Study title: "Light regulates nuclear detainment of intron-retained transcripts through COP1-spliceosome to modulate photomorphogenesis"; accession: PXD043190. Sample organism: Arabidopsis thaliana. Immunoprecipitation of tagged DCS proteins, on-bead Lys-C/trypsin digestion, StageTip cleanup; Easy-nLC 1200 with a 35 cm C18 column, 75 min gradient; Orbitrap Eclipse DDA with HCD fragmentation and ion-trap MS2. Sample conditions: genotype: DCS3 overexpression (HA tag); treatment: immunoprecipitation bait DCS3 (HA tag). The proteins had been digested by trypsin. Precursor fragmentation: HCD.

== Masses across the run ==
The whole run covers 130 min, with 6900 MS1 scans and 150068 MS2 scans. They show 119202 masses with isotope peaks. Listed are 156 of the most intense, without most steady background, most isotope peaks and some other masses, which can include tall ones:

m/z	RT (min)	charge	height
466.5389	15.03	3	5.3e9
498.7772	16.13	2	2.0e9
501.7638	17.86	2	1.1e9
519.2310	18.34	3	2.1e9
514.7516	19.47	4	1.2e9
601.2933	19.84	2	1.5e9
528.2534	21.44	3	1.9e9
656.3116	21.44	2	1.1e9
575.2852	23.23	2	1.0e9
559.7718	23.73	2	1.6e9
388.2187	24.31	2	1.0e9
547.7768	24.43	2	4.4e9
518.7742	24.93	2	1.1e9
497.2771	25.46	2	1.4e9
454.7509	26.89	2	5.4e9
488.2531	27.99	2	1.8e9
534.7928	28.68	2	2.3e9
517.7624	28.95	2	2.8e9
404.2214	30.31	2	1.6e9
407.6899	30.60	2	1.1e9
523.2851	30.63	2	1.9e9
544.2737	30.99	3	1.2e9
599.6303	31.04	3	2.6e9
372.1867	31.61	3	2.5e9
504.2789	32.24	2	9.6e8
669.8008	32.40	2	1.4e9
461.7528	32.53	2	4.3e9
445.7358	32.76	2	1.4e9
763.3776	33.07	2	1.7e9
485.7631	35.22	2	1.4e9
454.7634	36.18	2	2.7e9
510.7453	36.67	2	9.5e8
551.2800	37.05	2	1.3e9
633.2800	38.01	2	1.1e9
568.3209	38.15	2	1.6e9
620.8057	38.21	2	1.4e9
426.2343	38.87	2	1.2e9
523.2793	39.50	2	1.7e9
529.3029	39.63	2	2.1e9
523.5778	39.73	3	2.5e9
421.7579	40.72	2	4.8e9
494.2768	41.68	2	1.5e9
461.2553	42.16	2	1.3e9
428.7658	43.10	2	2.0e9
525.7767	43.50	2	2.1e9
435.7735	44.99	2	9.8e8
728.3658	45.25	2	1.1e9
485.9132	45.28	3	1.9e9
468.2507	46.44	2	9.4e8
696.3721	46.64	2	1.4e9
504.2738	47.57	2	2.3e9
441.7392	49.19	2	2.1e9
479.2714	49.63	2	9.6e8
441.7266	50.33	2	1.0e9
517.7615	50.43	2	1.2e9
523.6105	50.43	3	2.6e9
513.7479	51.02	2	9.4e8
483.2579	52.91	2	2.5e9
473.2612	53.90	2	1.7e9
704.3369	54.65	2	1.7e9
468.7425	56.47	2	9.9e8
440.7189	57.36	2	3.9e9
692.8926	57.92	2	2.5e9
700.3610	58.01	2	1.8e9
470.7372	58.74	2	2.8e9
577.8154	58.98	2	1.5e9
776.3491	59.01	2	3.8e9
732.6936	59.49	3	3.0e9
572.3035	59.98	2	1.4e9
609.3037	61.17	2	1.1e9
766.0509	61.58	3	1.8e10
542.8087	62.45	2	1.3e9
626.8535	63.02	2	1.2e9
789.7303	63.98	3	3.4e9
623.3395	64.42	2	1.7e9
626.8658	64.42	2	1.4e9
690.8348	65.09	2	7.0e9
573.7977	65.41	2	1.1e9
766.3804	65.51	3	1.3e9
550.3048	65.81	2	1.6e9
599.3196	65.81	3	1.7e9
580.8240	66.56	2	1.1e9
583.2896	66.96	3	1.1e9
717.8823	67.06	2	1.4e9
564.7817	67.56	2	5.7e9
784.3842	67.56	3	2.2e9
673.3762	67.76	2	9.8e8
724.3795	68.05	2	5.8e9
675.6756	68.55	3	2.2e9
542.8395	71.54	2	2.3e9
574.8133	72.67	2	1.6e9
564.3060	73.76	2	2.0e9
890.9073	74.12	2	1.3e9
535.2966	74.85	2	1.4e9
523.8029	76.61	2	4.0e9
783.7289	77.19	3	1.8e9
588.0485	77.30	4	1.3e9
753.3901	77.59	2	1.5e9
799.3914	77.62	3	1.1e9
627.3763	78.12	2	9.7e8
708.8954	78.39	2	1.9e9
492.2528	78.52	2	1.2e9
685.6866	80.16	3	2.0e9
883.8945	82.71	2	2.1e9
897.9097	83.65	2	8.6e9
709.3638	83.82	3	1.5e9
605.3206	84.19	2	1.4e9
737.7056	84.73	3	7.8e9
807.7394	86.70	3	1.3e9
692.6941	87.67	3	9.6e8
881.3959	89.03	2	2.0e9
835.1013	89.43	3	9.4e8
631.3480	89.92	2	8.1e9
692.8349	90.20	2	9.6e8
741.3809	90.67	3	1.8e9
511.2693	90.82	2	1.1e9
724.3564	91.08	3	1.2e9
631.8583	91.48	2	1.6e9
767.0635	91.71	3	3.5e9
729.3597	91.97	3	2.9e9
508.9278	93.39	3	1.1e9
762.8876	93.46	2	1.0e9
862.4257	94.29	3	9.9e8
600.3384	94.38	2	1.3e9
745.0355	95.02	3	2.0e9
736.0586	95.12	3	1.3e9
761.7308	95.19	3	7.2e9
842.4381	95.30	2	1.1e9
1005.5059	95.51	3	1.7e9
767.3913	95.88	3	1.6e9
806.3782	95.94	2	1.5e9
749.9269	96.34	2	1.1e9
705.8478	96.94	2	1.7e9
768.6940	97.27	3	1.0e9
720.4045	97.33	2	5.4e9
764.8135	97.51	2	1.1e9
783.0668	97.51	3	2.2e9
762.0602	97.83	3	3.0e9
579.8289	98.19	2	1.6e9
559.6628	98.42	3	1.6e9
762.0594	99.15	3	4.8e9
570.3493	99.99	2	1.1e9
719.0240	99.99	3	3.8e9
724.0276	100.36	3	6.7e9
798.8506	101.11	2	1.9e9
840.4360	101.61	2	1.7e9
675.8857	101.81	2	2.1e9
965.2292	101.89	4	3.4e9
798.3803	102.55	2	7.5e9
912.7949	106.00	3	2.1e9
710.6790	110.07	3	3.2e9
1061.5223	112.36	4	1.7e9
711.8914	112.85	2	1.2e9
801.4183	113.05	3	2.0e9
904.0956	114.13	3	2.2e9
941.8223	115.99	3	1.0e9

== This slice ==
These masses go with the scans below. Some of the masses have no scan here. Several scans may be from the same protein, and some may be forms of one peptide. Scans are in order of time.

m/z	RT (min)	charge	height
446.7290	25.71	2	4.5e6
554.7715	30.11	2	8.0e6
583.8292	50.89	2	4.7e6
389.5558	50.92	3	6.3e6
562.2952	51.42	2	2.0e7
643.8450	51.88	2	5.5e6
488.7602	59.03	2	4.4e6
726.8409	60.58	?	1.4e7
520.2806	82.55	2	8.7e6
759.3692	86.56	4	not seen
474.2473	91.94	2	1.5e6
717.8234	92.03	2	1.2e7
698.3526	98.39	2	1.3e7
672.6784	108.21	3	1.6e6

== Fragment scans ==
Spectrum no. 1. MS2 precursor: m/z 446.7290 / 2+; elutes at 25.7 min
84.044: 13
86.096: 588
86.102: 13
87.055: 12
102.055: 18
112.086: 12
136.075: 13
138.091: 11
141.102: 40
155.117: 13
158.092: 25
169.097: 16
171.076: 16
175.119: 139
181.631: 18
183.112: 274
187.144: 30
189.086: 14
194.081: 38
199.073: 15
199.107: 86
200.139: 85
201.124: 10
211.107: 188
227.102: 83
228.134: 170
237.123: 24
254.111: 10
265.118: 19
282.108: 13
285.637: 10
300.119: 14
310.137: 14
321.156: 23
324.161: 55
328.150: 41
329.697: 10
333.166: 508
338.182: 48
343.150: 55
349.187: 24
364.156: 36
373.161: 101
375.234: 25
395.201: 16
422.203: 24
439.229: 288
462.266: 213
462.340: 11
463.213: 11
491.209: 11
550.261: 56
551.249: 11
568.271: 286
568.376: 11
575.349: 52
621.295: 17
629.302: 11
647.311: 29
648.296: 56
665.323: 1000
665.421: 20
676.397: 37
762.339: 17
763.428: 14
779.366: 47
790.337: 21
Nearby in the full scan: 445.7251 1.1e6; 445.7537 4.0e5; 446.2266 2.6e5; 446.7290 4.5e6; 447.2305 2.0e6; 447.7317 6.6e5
Match: LNPETYR (confident, 99%)
From: 5'-adenylylsulfate reductase 2, chloroplastic (APR2, P92981) (or a close relative)
Matched peaks: y5 at 665.323, L/I immonium at 86.096, y5^2+ at 333.166, y3 at 439.229, y4 at 568.271, b2-17 at 211.107, b2 at 228.134, y1 at 175.119, internal PE-28 at 199.107, a2 at 200.139, internal PE at 227.102, y4-18 at 550.261, y5-17 at 648.296, y5-18^2+ at 324.161, y2 at 338.182, y6 at 779.366, internal PET at 328.150, y5-18 at 647.311, y1-17 at 158.092, internal TY-28 at 237.123, y3-17 at 422.203, y2-17 at 321.156, internal TY at 265.118, E immonium at 102.055, y6-17 at 762.339, internal PET-18 at 310.137, E-18 immonium at 84.044, Y immonium at 136.075, R-17 immonium at 112.086, N immonium at 87.055, y4-17 at 551.249
Further peaks fit a co-eluting peptide: ESTISSLR, 2+, precursor 446.74. Ions: y3 at 375.234, y4 at 462.266, y5 at 575.349, y6 at 676.397, y7 at 763.428

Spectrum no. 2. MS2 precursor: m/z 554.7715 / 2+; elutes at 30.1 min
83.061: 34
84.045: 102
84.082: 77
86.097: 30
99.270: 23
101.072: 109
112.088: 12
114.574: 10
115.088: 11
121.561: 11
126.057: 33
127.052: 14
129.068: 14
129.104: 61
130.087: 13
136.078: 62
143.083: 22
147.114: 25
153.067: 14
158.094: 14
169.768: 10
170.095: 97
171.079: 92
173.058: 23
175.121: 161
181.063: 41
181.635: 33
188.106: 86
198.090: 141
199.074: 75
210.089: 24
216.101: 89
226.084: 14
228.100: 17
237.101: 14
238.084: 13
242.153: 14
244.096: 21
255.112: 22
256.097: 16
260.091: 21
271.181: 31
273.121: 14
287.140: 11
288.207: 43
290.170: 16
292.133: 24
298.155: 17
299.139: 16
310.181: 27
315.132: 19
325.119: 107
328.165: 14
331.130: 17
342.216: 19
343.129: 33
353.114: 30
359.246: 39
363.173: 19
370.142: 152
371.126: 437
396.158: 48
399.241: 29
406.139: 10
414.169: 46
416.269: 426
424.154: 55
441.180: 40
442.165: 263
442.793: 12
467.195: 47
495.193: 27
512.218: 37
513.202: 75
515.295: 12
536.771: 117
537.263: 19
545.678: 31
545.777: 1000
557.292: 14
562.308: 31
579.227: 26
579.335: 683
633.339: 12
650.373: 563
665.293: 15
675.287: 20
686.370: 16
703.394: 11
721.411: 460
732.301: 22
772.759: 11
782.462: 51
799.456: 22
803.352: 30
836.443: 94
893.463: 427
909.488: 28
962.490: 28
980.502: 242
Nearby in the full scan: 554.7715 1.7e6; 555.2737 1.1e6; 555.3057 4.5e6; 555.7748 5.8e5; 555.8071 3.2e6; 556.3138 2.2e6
Match: QSGDAAYGALR (confident, 99%)
From: Methionine S-methyltransferase (MMT1, Q9LTB2)
Matched peaks: p-18^2+ at 545.777, y5 at 579.335, y6 at 650.373, y7 at 721.411, b4-17 at 371.126, y9 at 893.463, y4 at 416.269, b5-17 at 442.165, y10 at 980.502, y1 at 175.121, b4-18 at 370.142, b2-18 at 198.090, a1 at 101.072, Q-17 immonium at 84.045, y8 at 836.443, b2 at 216.101, a2 at 188.106, b2-17 at 199.074, b6-17 at 513.202, Y immonium at 136.078, y2 at 288.207, b5-18 at 441.180, y3 at 359.246, b6-18 at 512.218, y2-17 at 271.181, y5-17 at 562.308, b9-18 at 803.352, L/I immonium at 86.097, y4-17 at 399.241, y10-18 at 962.490, internal AYG at 292.133, internal GD at 173.058, b8-18 at 732.301, b3-18 at 255.112, internal AA at 143.083, internal GDA at 244.096, internal SGD at 260.091, b7-18 at 675.287, internal AAYG at 363.173, y3-17 at 342.216, internal SGDA at 331.130, y5^2+ at 290.170, b3-17 at 256.097, b3 at 273.121, internal GA at 129.068, y1-17 at 158.094, internal GAL at 242.153, R-17 immonium at 112.088, internal AA-28 at 115.088

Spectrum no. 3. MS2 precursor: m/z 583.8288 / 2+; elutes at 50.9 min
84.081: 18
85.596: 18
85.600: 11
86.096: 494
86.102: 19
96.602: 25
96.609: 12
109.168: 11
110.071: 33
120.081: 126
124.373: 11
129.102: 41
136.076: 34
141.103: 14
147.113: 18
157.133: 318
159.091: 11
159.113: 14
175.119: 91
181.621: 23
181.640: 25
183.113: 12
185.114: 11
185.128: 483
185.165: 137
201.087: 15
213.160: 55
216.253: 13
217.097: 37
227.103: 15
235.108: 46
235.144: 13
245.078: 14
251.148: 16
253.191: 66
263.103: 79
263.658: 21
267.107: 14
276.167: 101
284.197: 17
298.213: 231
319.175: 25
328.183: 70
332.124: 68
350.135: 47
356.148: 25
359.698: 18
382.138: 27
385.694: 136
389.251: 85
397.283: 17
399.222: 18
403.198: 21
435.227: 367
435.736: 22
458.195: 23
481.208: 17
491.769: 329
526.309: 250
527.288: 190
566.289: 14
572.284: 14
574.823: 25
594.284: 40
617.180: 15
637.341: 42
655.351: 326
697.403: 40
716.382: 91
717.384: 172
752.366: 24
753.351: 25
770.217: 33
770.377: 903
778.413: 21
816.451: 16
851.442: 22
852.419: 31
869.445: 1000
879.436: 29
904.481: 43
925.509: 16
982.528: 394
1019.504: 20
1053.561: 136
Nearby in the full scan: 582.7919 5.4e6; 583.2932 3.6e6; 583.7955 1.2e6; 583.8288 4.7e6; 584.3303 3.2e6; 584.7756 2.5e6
Match: LAIVDEHLTR (confident, 99%)
From: Methionine S-methyltransferase (MMT1, Q9LTB2)
Matched peaks: y7 at 869.445, y6 at 770.377, L/I immonium at 86.096, b2 at 185.128, y8 at 982.528, y7^2+ at 435.227, y8^2+ at 491.769, y5 at 655.351, a2 at 157.133, y4 at 526.309, b3 at 298.213, y9^2+ at 527.288, internal IV-28 at 185.165, y6^2+ at 385.694, y9 at 1053.561, y2 at 276.167, y1 at 175.119, y3 at 389.251, y5^2+ at 328.183, internal IV at 213.160, y5-18 at 637.341, H immonium at 110.071, y7-17 at 852.419, internal DEH at 382.138, y6-17 at 753.351, p-18^2+ at 574.823, y5-18^2+ at 319.175, y6-18 at 752.366, y7-18 at 851.442, b7 at 778.413, internal AIVD at 399.222, internal AIV at 284.197, internal VDEH at 481.208, b4 at 397.283, internal HL at 251.148, internal EH at 267.107, internal DE at 245.078

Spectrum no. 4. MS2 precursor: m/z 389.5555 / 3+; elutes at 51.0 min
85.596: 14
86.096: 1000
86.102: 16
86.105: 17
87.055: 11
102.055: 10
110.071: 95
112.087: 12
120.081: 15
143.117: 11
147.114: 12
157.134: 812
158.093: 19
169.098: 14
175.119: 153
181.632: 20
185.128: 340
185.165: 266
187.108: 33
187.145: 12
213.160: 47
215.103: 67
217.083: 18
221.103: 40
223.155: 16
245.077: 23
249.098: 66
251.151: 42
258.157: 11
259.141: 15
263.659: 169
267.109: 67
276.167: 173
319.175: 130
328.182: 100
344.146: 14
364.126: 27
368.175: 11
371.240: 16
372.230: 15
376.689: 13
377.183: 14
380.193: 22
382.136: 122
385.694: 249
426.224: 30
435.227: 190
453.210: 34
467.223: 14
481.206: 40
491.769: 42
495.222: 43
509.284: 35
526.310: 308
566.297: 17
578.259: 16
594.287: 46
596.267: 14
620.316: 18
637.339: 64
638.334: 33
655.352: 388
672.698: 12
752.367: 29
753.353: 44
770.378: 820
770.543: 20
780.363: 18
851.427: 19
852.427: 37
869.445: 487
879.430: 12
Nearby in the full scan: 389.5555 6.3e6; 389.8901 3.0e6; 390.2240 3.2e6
The same neutral mass as scan 3, at another charge and at about the same time. Recurring here: scan 3's y4, y5, y5^2+, y6, y6^2+, y7, y7^2+ and y8^2+.
Match: LAIVDEHLTR (confident, 99%)
From: Methionine S-methyltransferase (MMT1, Q9LTB2)
Matched peaks: L/I immonium at 86.096, y6 at 770.378, a2 at 157.134, y7 at 869.445, y5 at 655.352, b2 at 185.128, y4 at 526.310, internal IV-28 at 185.165, y6^2+ at 385.694, y7^2+ at 435.227, y2 at 276.167, y4^2+ at 263.659, y1 at 175.119, y5-18^2+ at 319.175, internal DEH at 382.136, y5^2+ at 328.182, H immonium at 110.071, internal VD at 215.103, internal EH at 267.109, internal EH-18 at 249.098, y5-18 at 637.339, internal IV at 213.160, y6-17 at 753.353, internal DEHL at 495.222, y8^2+ at 491.769, internal HL at 251.151, internal VDEH at 481.206, y7-17 at 852.427, y4-17 at 509.284, internal VD-28 at 187.108, y7-18^2+ at 426.224, y6-18 at 752.367, internal DEH-18 at 364.126, internal DE at 245.077, internal EHL at 380.193, y1-17 at 158.093, internal DE-28 at 217.083, internal HL-28 at 223.155, y3-18 at 371.240, y2-17 at 259.141, y6-17^2+ at 377.183, internal VDE at 344.146, y6-18^2+ at 376.689, R-17 immonium at 112.087, y2-18 at 258.157, E immonium at 102.055

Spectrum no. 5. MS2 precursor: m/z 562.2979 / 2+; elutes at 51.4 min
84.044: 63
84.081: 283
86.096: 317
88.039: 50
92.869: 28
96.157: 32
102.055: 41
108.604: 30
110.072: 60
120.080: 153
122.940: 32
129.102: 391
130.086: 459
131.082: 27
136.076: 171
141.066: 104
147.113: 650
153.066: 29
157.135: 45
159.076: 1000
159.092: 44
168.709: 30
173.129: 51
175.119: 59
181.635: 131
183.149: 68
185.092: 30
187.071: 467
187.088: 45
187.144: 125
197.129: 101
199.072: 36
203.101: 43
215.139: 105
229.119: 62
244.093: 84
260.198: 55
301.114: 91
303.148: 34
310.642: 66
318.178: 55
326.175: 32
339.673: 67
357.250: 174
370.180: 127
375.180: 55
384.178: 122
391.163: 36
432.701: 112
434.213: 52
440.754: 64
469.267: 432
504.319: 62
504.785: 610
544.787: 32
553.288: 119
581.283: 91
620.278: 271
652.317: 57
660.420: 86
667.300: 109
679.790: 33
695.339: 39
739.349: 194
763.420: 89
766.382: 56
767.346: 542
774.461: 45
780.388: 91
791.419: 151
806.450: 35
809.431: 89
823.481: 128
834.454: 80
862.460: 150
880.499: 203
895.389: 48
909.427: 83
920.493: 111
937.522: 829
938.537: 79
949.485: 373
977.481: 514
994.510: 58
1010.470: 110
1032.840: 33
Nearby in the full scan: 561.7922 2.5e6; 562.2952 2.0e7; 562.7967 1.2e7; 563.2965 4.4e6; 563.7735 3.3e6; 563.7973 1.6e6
Match: DAGGYRFPLK (confident, 99%)
From: hypothetical protein (AXX17_At2g40170, A0A178VTI1)
Matched peaks: a2 at 159.076, y8 at 937.522, y1 at 147.113, y9^2+ at 504.785, b7 at 767.346, b9 at 977.481, b2 at 187.071, y1-17 at 130.086, y8^2+ at 469.267, y1-18 at 129.102, a9 at 949.485, L/I immonium at 86.096, K-17 immonium at 84.081, b6 at 620.278, y7 at 880.499, a7 at 739.349, y3 at 357.250, Y immonium at 136.076, F immonium at 120.080, y6 at 823.481, b7^2+ at 384.178, p-18^2+ at 553.288, b8^2+ at 432.701, y8-17 at 920.493, b4 at 301.114, y5 at 660.420, b3 at 244.093, b6^2+ at 310.642, y7^2+ at 440.754, y4 at 504.319, y2 at 260.198, internal GGYR at 434.213, a1 at 88.039, y6-17 at 806.450

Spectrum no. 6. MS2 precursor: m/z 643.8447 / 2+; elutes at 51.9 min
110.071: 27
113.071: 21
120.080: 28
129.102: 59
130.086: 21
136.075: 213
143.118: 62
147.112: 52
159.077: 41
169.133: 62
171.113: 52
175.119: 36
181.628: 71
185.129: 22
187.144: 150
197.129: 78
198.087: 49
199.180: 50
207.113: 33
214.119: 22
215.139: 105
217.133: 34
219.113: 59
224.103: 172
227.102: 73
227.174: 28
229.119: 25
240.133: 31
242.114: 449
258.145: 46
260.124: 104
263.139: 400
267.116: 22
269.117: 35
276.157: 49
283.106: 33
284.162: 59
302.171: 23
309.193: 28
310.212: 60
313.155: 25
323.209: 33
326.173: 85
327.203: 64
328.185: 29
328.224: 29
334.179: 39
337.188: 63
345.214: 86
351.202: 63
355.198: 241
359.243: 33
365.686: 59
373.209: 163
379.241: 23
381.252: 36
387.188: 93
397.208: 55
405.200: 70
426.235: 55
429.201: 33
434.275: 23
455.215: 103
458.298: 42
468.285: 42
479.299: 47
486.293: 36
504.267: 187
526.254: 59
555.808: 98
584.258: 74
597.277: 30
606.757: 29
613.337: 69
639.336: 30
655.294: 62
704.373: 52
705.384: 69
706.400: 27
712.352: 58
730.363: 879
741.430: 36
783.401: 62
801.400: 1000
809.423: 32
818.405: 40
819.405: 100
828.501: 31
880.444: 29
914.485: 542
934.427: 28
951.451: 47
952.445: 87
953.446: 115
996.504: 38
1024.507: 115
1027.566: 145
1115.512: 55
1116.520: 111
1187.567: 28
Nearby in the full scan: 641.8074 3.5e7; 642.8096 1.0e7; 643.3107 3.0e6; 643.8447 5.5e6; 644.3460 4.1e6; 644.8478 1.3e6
Match: ASTLIAPEVEEK (confident, 99%)
From: 5'-adenylylsulfate reductase 2, chloroplastic (APR2, P92981)
Matched peaks: y7 at 801.400, y6 at 730.363, y8 at 914.485, b3-18 at 242.114, b4-18 at 355.198, y4 at 504.267, b4 at 373.209, internal TL-28 at 187.144, y9 at 1027.566, internal TL at 215.139, b3 at 260.124, internal PEVE at 455.215, y10-18^2+ at 555.808, y3-18 at 387.188, a4 at 345.214, internal PEV at 326.173, internal TL-18 at 197.129, internal PEVEE at 584.258, internal PE at 227.102, y3 at 405.200, internal TLI-18 at 310.212, internal STL-18 at 284.162, y1-18 at 129.102, y6^2+ at 365.686, y6-18 at 712.352, internal APEV at 397.208, y1 at 147.112, internal LI-28 at 199.180, y2 at 276.157, y2-18 at 258.145, a5 at 458.298, b5-18 at 468.285, b2 at 159.077, b5 at 486.293, internal TLI at 328.224, internal LI at 227.174, internal EV at 229.119, internal STL at 302.171, internal IA at 185.129, y1-17 at 130.086

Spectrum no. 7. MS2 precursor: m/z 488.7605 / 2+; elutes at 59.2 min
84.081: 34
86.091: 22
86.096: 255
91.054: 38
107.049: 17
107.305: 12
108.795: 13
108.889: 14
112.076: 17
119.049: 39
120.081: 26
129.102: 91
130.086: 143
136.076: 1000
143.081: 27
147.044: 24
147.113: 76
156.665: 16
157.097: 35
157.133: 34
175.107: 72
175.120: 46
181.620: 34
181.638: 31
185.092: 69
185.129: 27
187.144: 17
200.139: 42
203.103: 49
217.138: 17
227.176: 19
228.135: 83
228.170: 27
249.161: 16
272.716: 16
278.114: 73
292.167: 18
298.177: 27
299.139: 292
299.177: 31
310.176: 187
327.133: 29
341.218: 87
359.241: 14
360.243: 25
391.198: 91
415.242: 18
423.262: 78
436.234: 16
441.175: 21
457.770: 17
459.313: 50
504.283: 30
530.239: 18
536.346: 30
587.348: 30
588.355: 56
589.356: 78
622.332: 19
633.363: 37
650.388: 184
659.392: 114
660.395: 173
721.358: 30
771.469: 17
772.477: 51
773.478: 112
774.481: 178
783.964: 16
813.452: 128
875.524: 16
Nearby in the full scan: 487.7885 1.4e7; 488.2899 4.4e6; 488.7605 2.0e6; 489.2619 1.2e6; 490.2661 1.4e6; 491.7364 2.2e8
Match: YYNLLYK (confident, 99%)
From: At1g13730 (At1g13730, Q9LMX6)
Matched peaks: Y immonium at 136.076, a2 at 299.139, L/I immonium at 86.096, y2 at 310.176, y5 at 650.388, y1-17 at 130.086, y6 at 813.452, internal YNL at 391.198, y1-18 at 129.102, internal NLL at 341.218, internal NL at 228.135, y3 at 423.262, y1 at 147.113, internal YN at 278.114, internal NL-28 at 200.139, y5-17 at 633.363, K-17 immonium at 84.081, y4 at 536.346, internal YNLL at 504.283, b2 at 327.133, b3 at 441.175, internal LL at 227.176, y2-18 at 292.167

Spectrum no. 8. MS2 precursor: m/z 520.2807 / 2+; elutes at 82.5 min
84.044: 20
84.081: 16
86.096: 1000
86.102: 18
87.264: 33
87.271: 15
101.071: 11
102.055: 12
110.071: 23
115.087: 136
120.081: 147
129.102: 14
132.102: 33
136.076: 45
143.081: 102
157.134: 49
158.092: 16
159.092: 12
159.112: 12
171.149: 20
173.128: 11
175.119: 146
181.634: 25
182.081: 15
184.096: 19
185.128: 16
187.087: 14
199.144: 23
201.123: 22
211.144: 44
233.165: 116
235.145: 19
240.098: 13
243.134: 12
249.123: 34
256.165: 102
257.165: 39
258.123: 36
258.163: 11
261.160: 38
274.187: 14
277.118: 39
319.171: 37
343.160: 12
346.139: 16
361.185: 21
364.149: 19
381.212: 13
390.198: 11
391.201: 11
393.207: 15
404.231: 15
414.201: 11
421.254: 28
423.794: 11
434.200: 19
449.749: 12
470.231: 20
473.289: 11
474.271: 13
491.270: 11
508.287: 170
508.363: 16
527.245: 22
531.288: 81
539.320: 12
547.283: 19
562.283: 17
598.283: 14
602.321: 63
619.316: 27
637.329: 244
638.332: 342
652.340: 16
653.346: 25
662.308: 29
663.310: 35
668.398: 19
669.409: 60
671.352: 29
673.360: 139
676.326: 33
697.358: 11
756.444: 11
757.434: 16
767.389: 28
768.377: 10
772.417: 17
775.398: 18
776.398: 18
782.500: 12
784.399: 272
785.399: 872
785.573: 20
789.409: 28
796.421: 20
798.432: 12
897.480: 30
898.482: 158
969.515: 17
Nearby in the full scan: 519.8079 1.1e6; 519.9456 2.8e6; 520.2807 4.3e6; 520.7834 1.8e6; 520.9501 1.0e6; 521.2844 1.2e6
Match: AAIFESFVR (confident, 99%)
From: Methionine S-methyltransferase (MMT1, Q9LTB2)
Matched peaks: L/I immonium at 86.096, y6 at 784.399, y5 at 637.329, y4 at 508.287, F immonium at 120.081, y1 at 175.119, a2 at 115.087, internal IF-28 at 233.165, b3 at 256.165, b2 at 143.081, internal AI-28 at 157.134, internal FE at 277.118, internal IF at 261.160, y5^2+ at 319.171, internal FE-28 at 249.123, y7 at 897.480, y3 at 421.254, E-18 immonium at 84.044, internal FES at 364.149, y1-17 at 158.092, internal AI at 185.128, internal FES-18 at 346.139, y3-17 at 404.231, y2 at 274.187, E immonium at 102.055
Further peaks fit a co-eluting peptide: TRPDLSILDLDSGR, 3+, precursor 519.94. Ions: y4 at 434.200, y5 at 547.283, y6 at 662.308, y7 at 775.398

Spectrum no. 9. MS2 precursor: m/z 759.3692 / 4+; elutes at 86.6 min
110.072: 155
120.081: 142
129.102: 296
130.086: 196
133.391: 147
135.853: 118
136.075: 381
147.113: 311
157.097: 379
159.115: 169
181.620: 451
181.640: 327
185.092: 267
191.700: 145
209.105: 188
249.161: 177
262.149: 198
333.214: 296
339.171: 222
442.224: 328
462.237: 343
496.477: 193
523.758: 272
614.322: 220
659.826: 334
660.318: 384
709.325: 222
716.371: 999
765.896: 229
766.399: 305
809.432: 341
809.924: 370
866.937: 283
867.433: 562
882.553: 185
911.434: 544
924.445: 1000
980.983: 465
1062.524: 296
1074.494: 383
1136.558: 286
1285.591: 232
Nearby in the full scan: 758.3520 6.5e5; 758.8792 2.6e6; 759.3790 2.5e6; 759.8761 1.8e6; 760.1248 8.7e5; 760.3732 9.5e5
Match: SPSQVHQFYLDDSVLGRPGSDGEMVSVK (fairly confident, 90%)
From: At1g13730 (At1g13730, Q9LMX6)
Matched peaks: y18^2+ at 924.445, y14^2+ at 716.371, y17^2+ M+1 at 867.433, b8 at 911.434, y19^2+ at 980.983, b9 at 1074.494, Y immonium at 136.075, a2 at 157.097, y16^2+ at 809.432, y13^2+ at 659.826, y1 at 147.113, y15^2+ M+1 at 766.399, y1-18 at 129.102, y3 at 333.214, y20^2+ at 1062.524, y17^2+ at 866.937, b2 at 185.092, b11-17 at 1285.591, y15^2+ at 765.896, b12^2+ at 709.325, y1-17 at 130.086, H immonium at 110.072, F immonium at 120.081

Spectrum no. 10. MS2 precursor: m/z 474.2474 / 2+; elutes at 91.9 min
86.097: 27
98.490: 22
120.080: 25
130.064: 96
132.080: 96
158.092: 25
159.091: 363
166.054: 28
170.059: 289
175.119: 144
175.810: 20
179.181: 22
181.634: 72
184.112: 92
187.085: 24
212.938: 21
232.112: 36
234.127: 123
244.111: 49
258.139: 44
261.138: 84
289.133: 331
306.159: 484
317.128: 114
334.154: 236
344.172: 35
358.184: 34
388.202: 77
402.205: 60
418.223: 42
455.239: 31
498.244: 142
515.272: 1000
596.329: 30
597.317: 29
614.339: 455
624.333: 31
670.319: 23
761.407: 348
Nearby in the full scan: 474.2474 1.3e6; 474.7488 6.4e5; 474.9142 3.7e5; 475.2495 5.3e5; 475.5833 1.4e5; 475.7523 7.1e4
Match: WFVPGWR (confident, 99%)
From: hypothetical protein (AT9943_LOCUS20588, A0A7G2FDU6)
Matched peaks: y4 at 515.272, a2 at 306.159, y5 at 614.339, W immonium at 159.091, y6 at 761.407, b2 at 334.154, y1 at 175.119, y4-17 at 498.244, y4^2+ at 258.139, y3 at 418.223, y2-17 at 344.172, y5-17 at 597.317, F immonium at 120.080, y1-17 at 158.092

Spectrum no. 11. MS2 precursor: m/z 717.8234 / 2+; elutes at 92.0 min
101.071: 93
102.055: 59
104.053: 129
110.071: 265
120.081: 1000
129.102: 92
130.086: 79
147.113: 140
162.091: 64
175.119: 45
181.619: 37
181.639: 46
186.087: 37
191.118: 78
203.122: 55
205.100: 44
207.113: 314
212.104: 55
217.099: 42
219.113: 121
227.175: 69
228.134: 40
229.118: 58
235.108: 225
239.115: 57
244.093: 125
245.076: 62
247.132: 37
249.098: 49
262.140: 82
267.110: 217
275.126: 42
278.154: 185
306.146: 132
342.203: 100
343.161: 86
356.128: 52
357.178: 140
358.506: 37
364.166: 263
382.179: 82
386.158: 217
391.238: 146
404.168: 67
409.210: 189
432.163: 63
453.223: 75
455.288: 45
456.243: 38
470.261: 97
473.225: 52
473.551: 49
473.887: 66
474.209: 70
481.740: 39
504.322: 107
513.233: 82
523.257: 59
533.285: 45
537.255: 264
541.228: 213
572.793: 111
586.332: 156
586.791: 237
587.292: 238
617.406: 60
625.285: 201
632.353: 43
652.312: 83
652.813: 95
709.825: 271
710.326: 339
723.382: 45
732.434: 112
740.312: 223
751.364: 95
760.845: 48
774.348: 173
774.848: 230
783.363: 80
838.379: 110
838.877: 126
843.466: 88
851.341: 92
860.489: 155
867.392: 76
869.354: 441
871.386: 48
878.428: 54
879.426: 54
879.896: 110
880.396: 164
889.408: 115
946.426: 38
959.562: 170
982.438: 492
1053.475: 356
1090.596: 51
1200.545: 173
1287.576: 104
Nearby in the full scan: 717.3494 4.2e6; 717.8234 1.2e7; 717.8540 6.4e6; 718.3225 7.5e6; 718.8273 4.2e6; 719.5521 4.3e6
Match: FSFALEDSEFDK (confident, 99%)
From: Methionine S-methyltransferase (MMT1, Q9LTB2)
Matched peaks: F immonium at 120.081, y8 at 982.438, y7 at 869.354, y9 at 1053.475, a2 at 207.113, b3-18 at 364.166, b2 at 235.108, y6 at 740.312, y5 at 625.285, y3 at 409.210, y10 at 1200.545, y1 at 147.113, internal SFA at 306.146, y11 at 1287.576, y7-18 at 851.341, y1-18 at 129.102, y2 at 262.140, b3 at 382.179, y1-17 at 130.086, E immonium at 102.055, b2-18 at 217.099
Further peaks fit a co-eluting peptide: HEHHPLHGQVMDEQTMVQDILLMK, 4+, precursor 717.35. Ions: b2 at 267.110, y2 at 278.154, y3 at 391.238, b3 at 404.168, y4 at 504.322, b4 at 541.228, y5 at 617.406, y6 at 732.434, b6 at 751.364, y7 at 860.489, y8 at 959.562, y9 at 1090.596

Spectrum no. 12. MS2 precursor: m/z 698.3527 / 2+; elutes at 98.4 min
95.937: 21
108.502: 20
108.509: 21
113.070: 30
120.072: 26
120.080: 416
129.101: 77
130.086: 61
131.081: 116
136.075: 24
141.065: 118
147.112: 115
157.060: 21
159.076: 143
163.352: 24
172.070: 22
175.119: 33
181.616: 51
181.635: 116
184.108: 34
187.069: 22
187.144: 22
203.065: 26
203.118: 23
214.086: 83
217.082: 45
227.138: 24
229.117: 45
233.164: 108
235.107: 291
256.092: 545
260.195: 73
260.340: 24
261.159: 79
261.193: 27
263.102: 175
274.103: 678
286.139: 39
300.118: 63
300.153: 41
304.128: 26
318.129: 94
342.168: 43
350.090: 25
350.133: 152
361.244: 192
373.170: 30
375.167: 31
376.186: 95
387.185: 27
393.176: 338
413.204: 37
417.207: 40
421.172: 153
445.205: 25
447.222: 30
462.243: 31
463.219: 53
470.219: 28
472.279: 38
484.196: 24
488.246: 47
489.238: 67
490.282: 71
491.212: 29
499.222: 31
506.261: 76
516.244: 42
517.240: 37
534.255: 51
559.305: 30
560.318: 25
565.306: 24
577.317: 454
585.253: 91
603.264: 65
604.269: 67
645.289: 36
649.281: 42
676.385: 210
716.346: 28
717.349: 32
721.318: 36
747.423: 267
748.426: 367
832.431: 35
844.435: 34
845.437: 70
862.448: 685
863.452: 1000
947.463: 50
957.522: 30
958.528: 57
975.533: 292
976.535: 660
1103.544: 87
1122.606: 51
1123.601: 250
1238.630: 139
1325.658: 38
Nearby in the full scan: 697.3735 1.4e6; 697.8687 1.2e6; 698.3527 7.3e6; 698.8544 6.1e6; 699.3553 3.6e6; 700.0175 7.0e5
Match: ASDFLDAVSETIK (confident, 99%)
From: Methionine S-methyltransferase (MMT1, Q9LTB2)
Matched peaks: y8 at 862.448, b3 at 274.103, b3-18 at 256.092, y5 at 577.317, F immonium at 120.080, a4 at 393.176, y9 at 975.533, internal DF-28 at 235.107, y7 at 747.423, y6 at 676.385, y3 at 361.244, internal DF at 263.102, b4 at 421.172, internal SDF at 350.133, b2 at 159.076, b2-18 at 141.065, a2 at 131.081, y1 at 147.112, internal FL-28 at 233.164, internal DFL at 376.186, internal SET at 318.129, internal FL at 261.159, y1-18 at 129.101, a5 at 506.261, y2 at 260.195, y4 at 490.282, internal SET-18 at 300.118, y1-17 at 130.086, internal SDFL at 463.219, b5 at 534.255, y10 at 1122.606, internal LD at 229.117, internal SE at 217.082, b6 at 649.281, b5-18 at 516.244, internal LDA at 300.153, internal DAV at 286.139, y4-18 at 472.279, y8-18 at 844.435, y9-18 at 957.522, internal FLDA at 447.222, internal DAVS at 373.170, y5-18 at 559.305, internal DFLD at 491.212, internal AVSE at 387.185, internal SD at 203.065, internal DA at 187.069

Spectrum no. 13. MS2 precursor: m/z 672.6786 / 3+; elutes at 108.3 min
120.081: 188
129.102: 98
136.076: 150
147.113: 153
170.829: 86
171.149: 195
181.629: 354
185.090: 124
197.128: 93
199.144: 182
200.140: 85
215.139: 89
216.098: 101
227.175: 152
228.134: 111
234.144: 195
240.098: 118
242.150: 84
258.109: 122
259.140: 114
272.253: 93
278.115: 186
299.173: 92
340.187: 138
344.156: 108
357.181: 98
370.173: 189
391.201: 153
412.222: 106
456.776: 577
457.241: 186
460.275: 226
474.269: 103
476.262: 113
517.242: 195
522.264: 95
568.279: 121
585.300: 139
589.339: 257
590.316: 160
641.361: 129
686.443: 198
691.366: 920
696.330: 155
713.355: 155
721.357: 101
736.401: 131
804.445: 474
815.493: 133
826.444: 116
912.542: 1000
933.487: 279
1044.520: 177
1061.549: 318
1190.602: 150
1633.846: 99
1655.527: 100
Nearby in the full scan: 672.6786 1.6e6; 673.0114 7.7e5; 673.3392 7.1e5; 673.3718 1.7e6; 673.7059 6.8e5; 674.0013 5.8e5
Match: ASANLQQLEQEITNLESK (confident, 99%)
From: hypothetical protein (AT9943_LOCUS20588, A0A7G2FDU6)
Matched peaks: y6 at 691.366, y7 at 804.445, y9 at 1061.549, y8 at 933.487, y2 at 234.144, b5 at 457.241, y9-17 at 1044.520, y5 at 590.316, b7 at 713.355, b7-17 at 696.330, y1 at 147.113, y10 at 1190.602, b6 at 585.300, b6-17 at 568.279, b8 at 826.444, b4 at 344.156, y1-18 at 129.102, internal ANL at 299.173
Further peaks fit a co-eluting peptide: VVYNIFPSGQPELIALEK, 3+, precursor 673.04. Ions: b2 at 199.144, y4 at 460.275, y6 at 686.443, b6 at 736.401, y8 at 912.542

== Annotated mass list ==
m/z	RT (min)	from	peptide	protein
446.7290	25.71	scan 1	LNPETYR	APR2 (or a close relative)
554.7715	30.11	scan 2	QSGDAAYGALR	MMT1
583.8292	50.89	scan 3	LAIVDEHLTR	MMT1
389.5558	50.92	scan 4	LAIVDEHLTR	MMT1
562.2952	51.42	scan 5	DAGGYRFPLK	hypothetical protein (A0A178VTI1)
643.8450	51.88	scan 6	ASTLIAPEVEEK	APR2
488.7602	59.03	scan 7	YYNLLYK	At1g13730 (Q9LMX6)
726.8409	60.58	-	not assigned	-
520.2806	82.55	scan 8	AAIFESFVR	MMT1
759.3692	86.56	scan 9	SPSQVHQFYLDDSVLGRPGSDGEMVSVK	At1g13730 (Q9LMX6)
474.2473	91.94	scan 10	WFVPGWR	hypothetical protein (A0A7G2FDU6)
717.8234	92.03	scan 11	FSFALEDSEFDK	MMT1
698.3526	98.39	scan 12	ASDFLDAVSETIK	MMT1
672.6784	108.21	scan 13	ASANLQQLEQEITNLESK	hypothetical protein (A0A7G2FDU6)

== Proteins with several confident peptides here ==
- Scans 1 and 6: 2 peptides of 5'-adenylylsulfate reductase 2, chloroplastic (APR2, P92981). These scans cover residues 67-78 and 145-151 of its 454 residues. 1 of the peptides could also come from a close relative.
- Scans 2, 3, 4, 8, 11 and 12: 5 peptides of Methionine S-methyltransferase (MMT1, Q9LTB2). These scans cover residues 16-26, 469-478, 712-720, 949-961 and 1046-1057 of its 1071 residues.
- Scans 7 and 9: 2 peptides of At1g13730 (At1g13730, Q9LMX6). These scans cover residues 23-57 of its 428 residues.
- Scans 10 and 13: 2 peptides of hypothetical protein (AT9943_LOCUS20588, A0A7G2FDU6). These scans cover residues 100-117 and 677-683 of its 843 residues.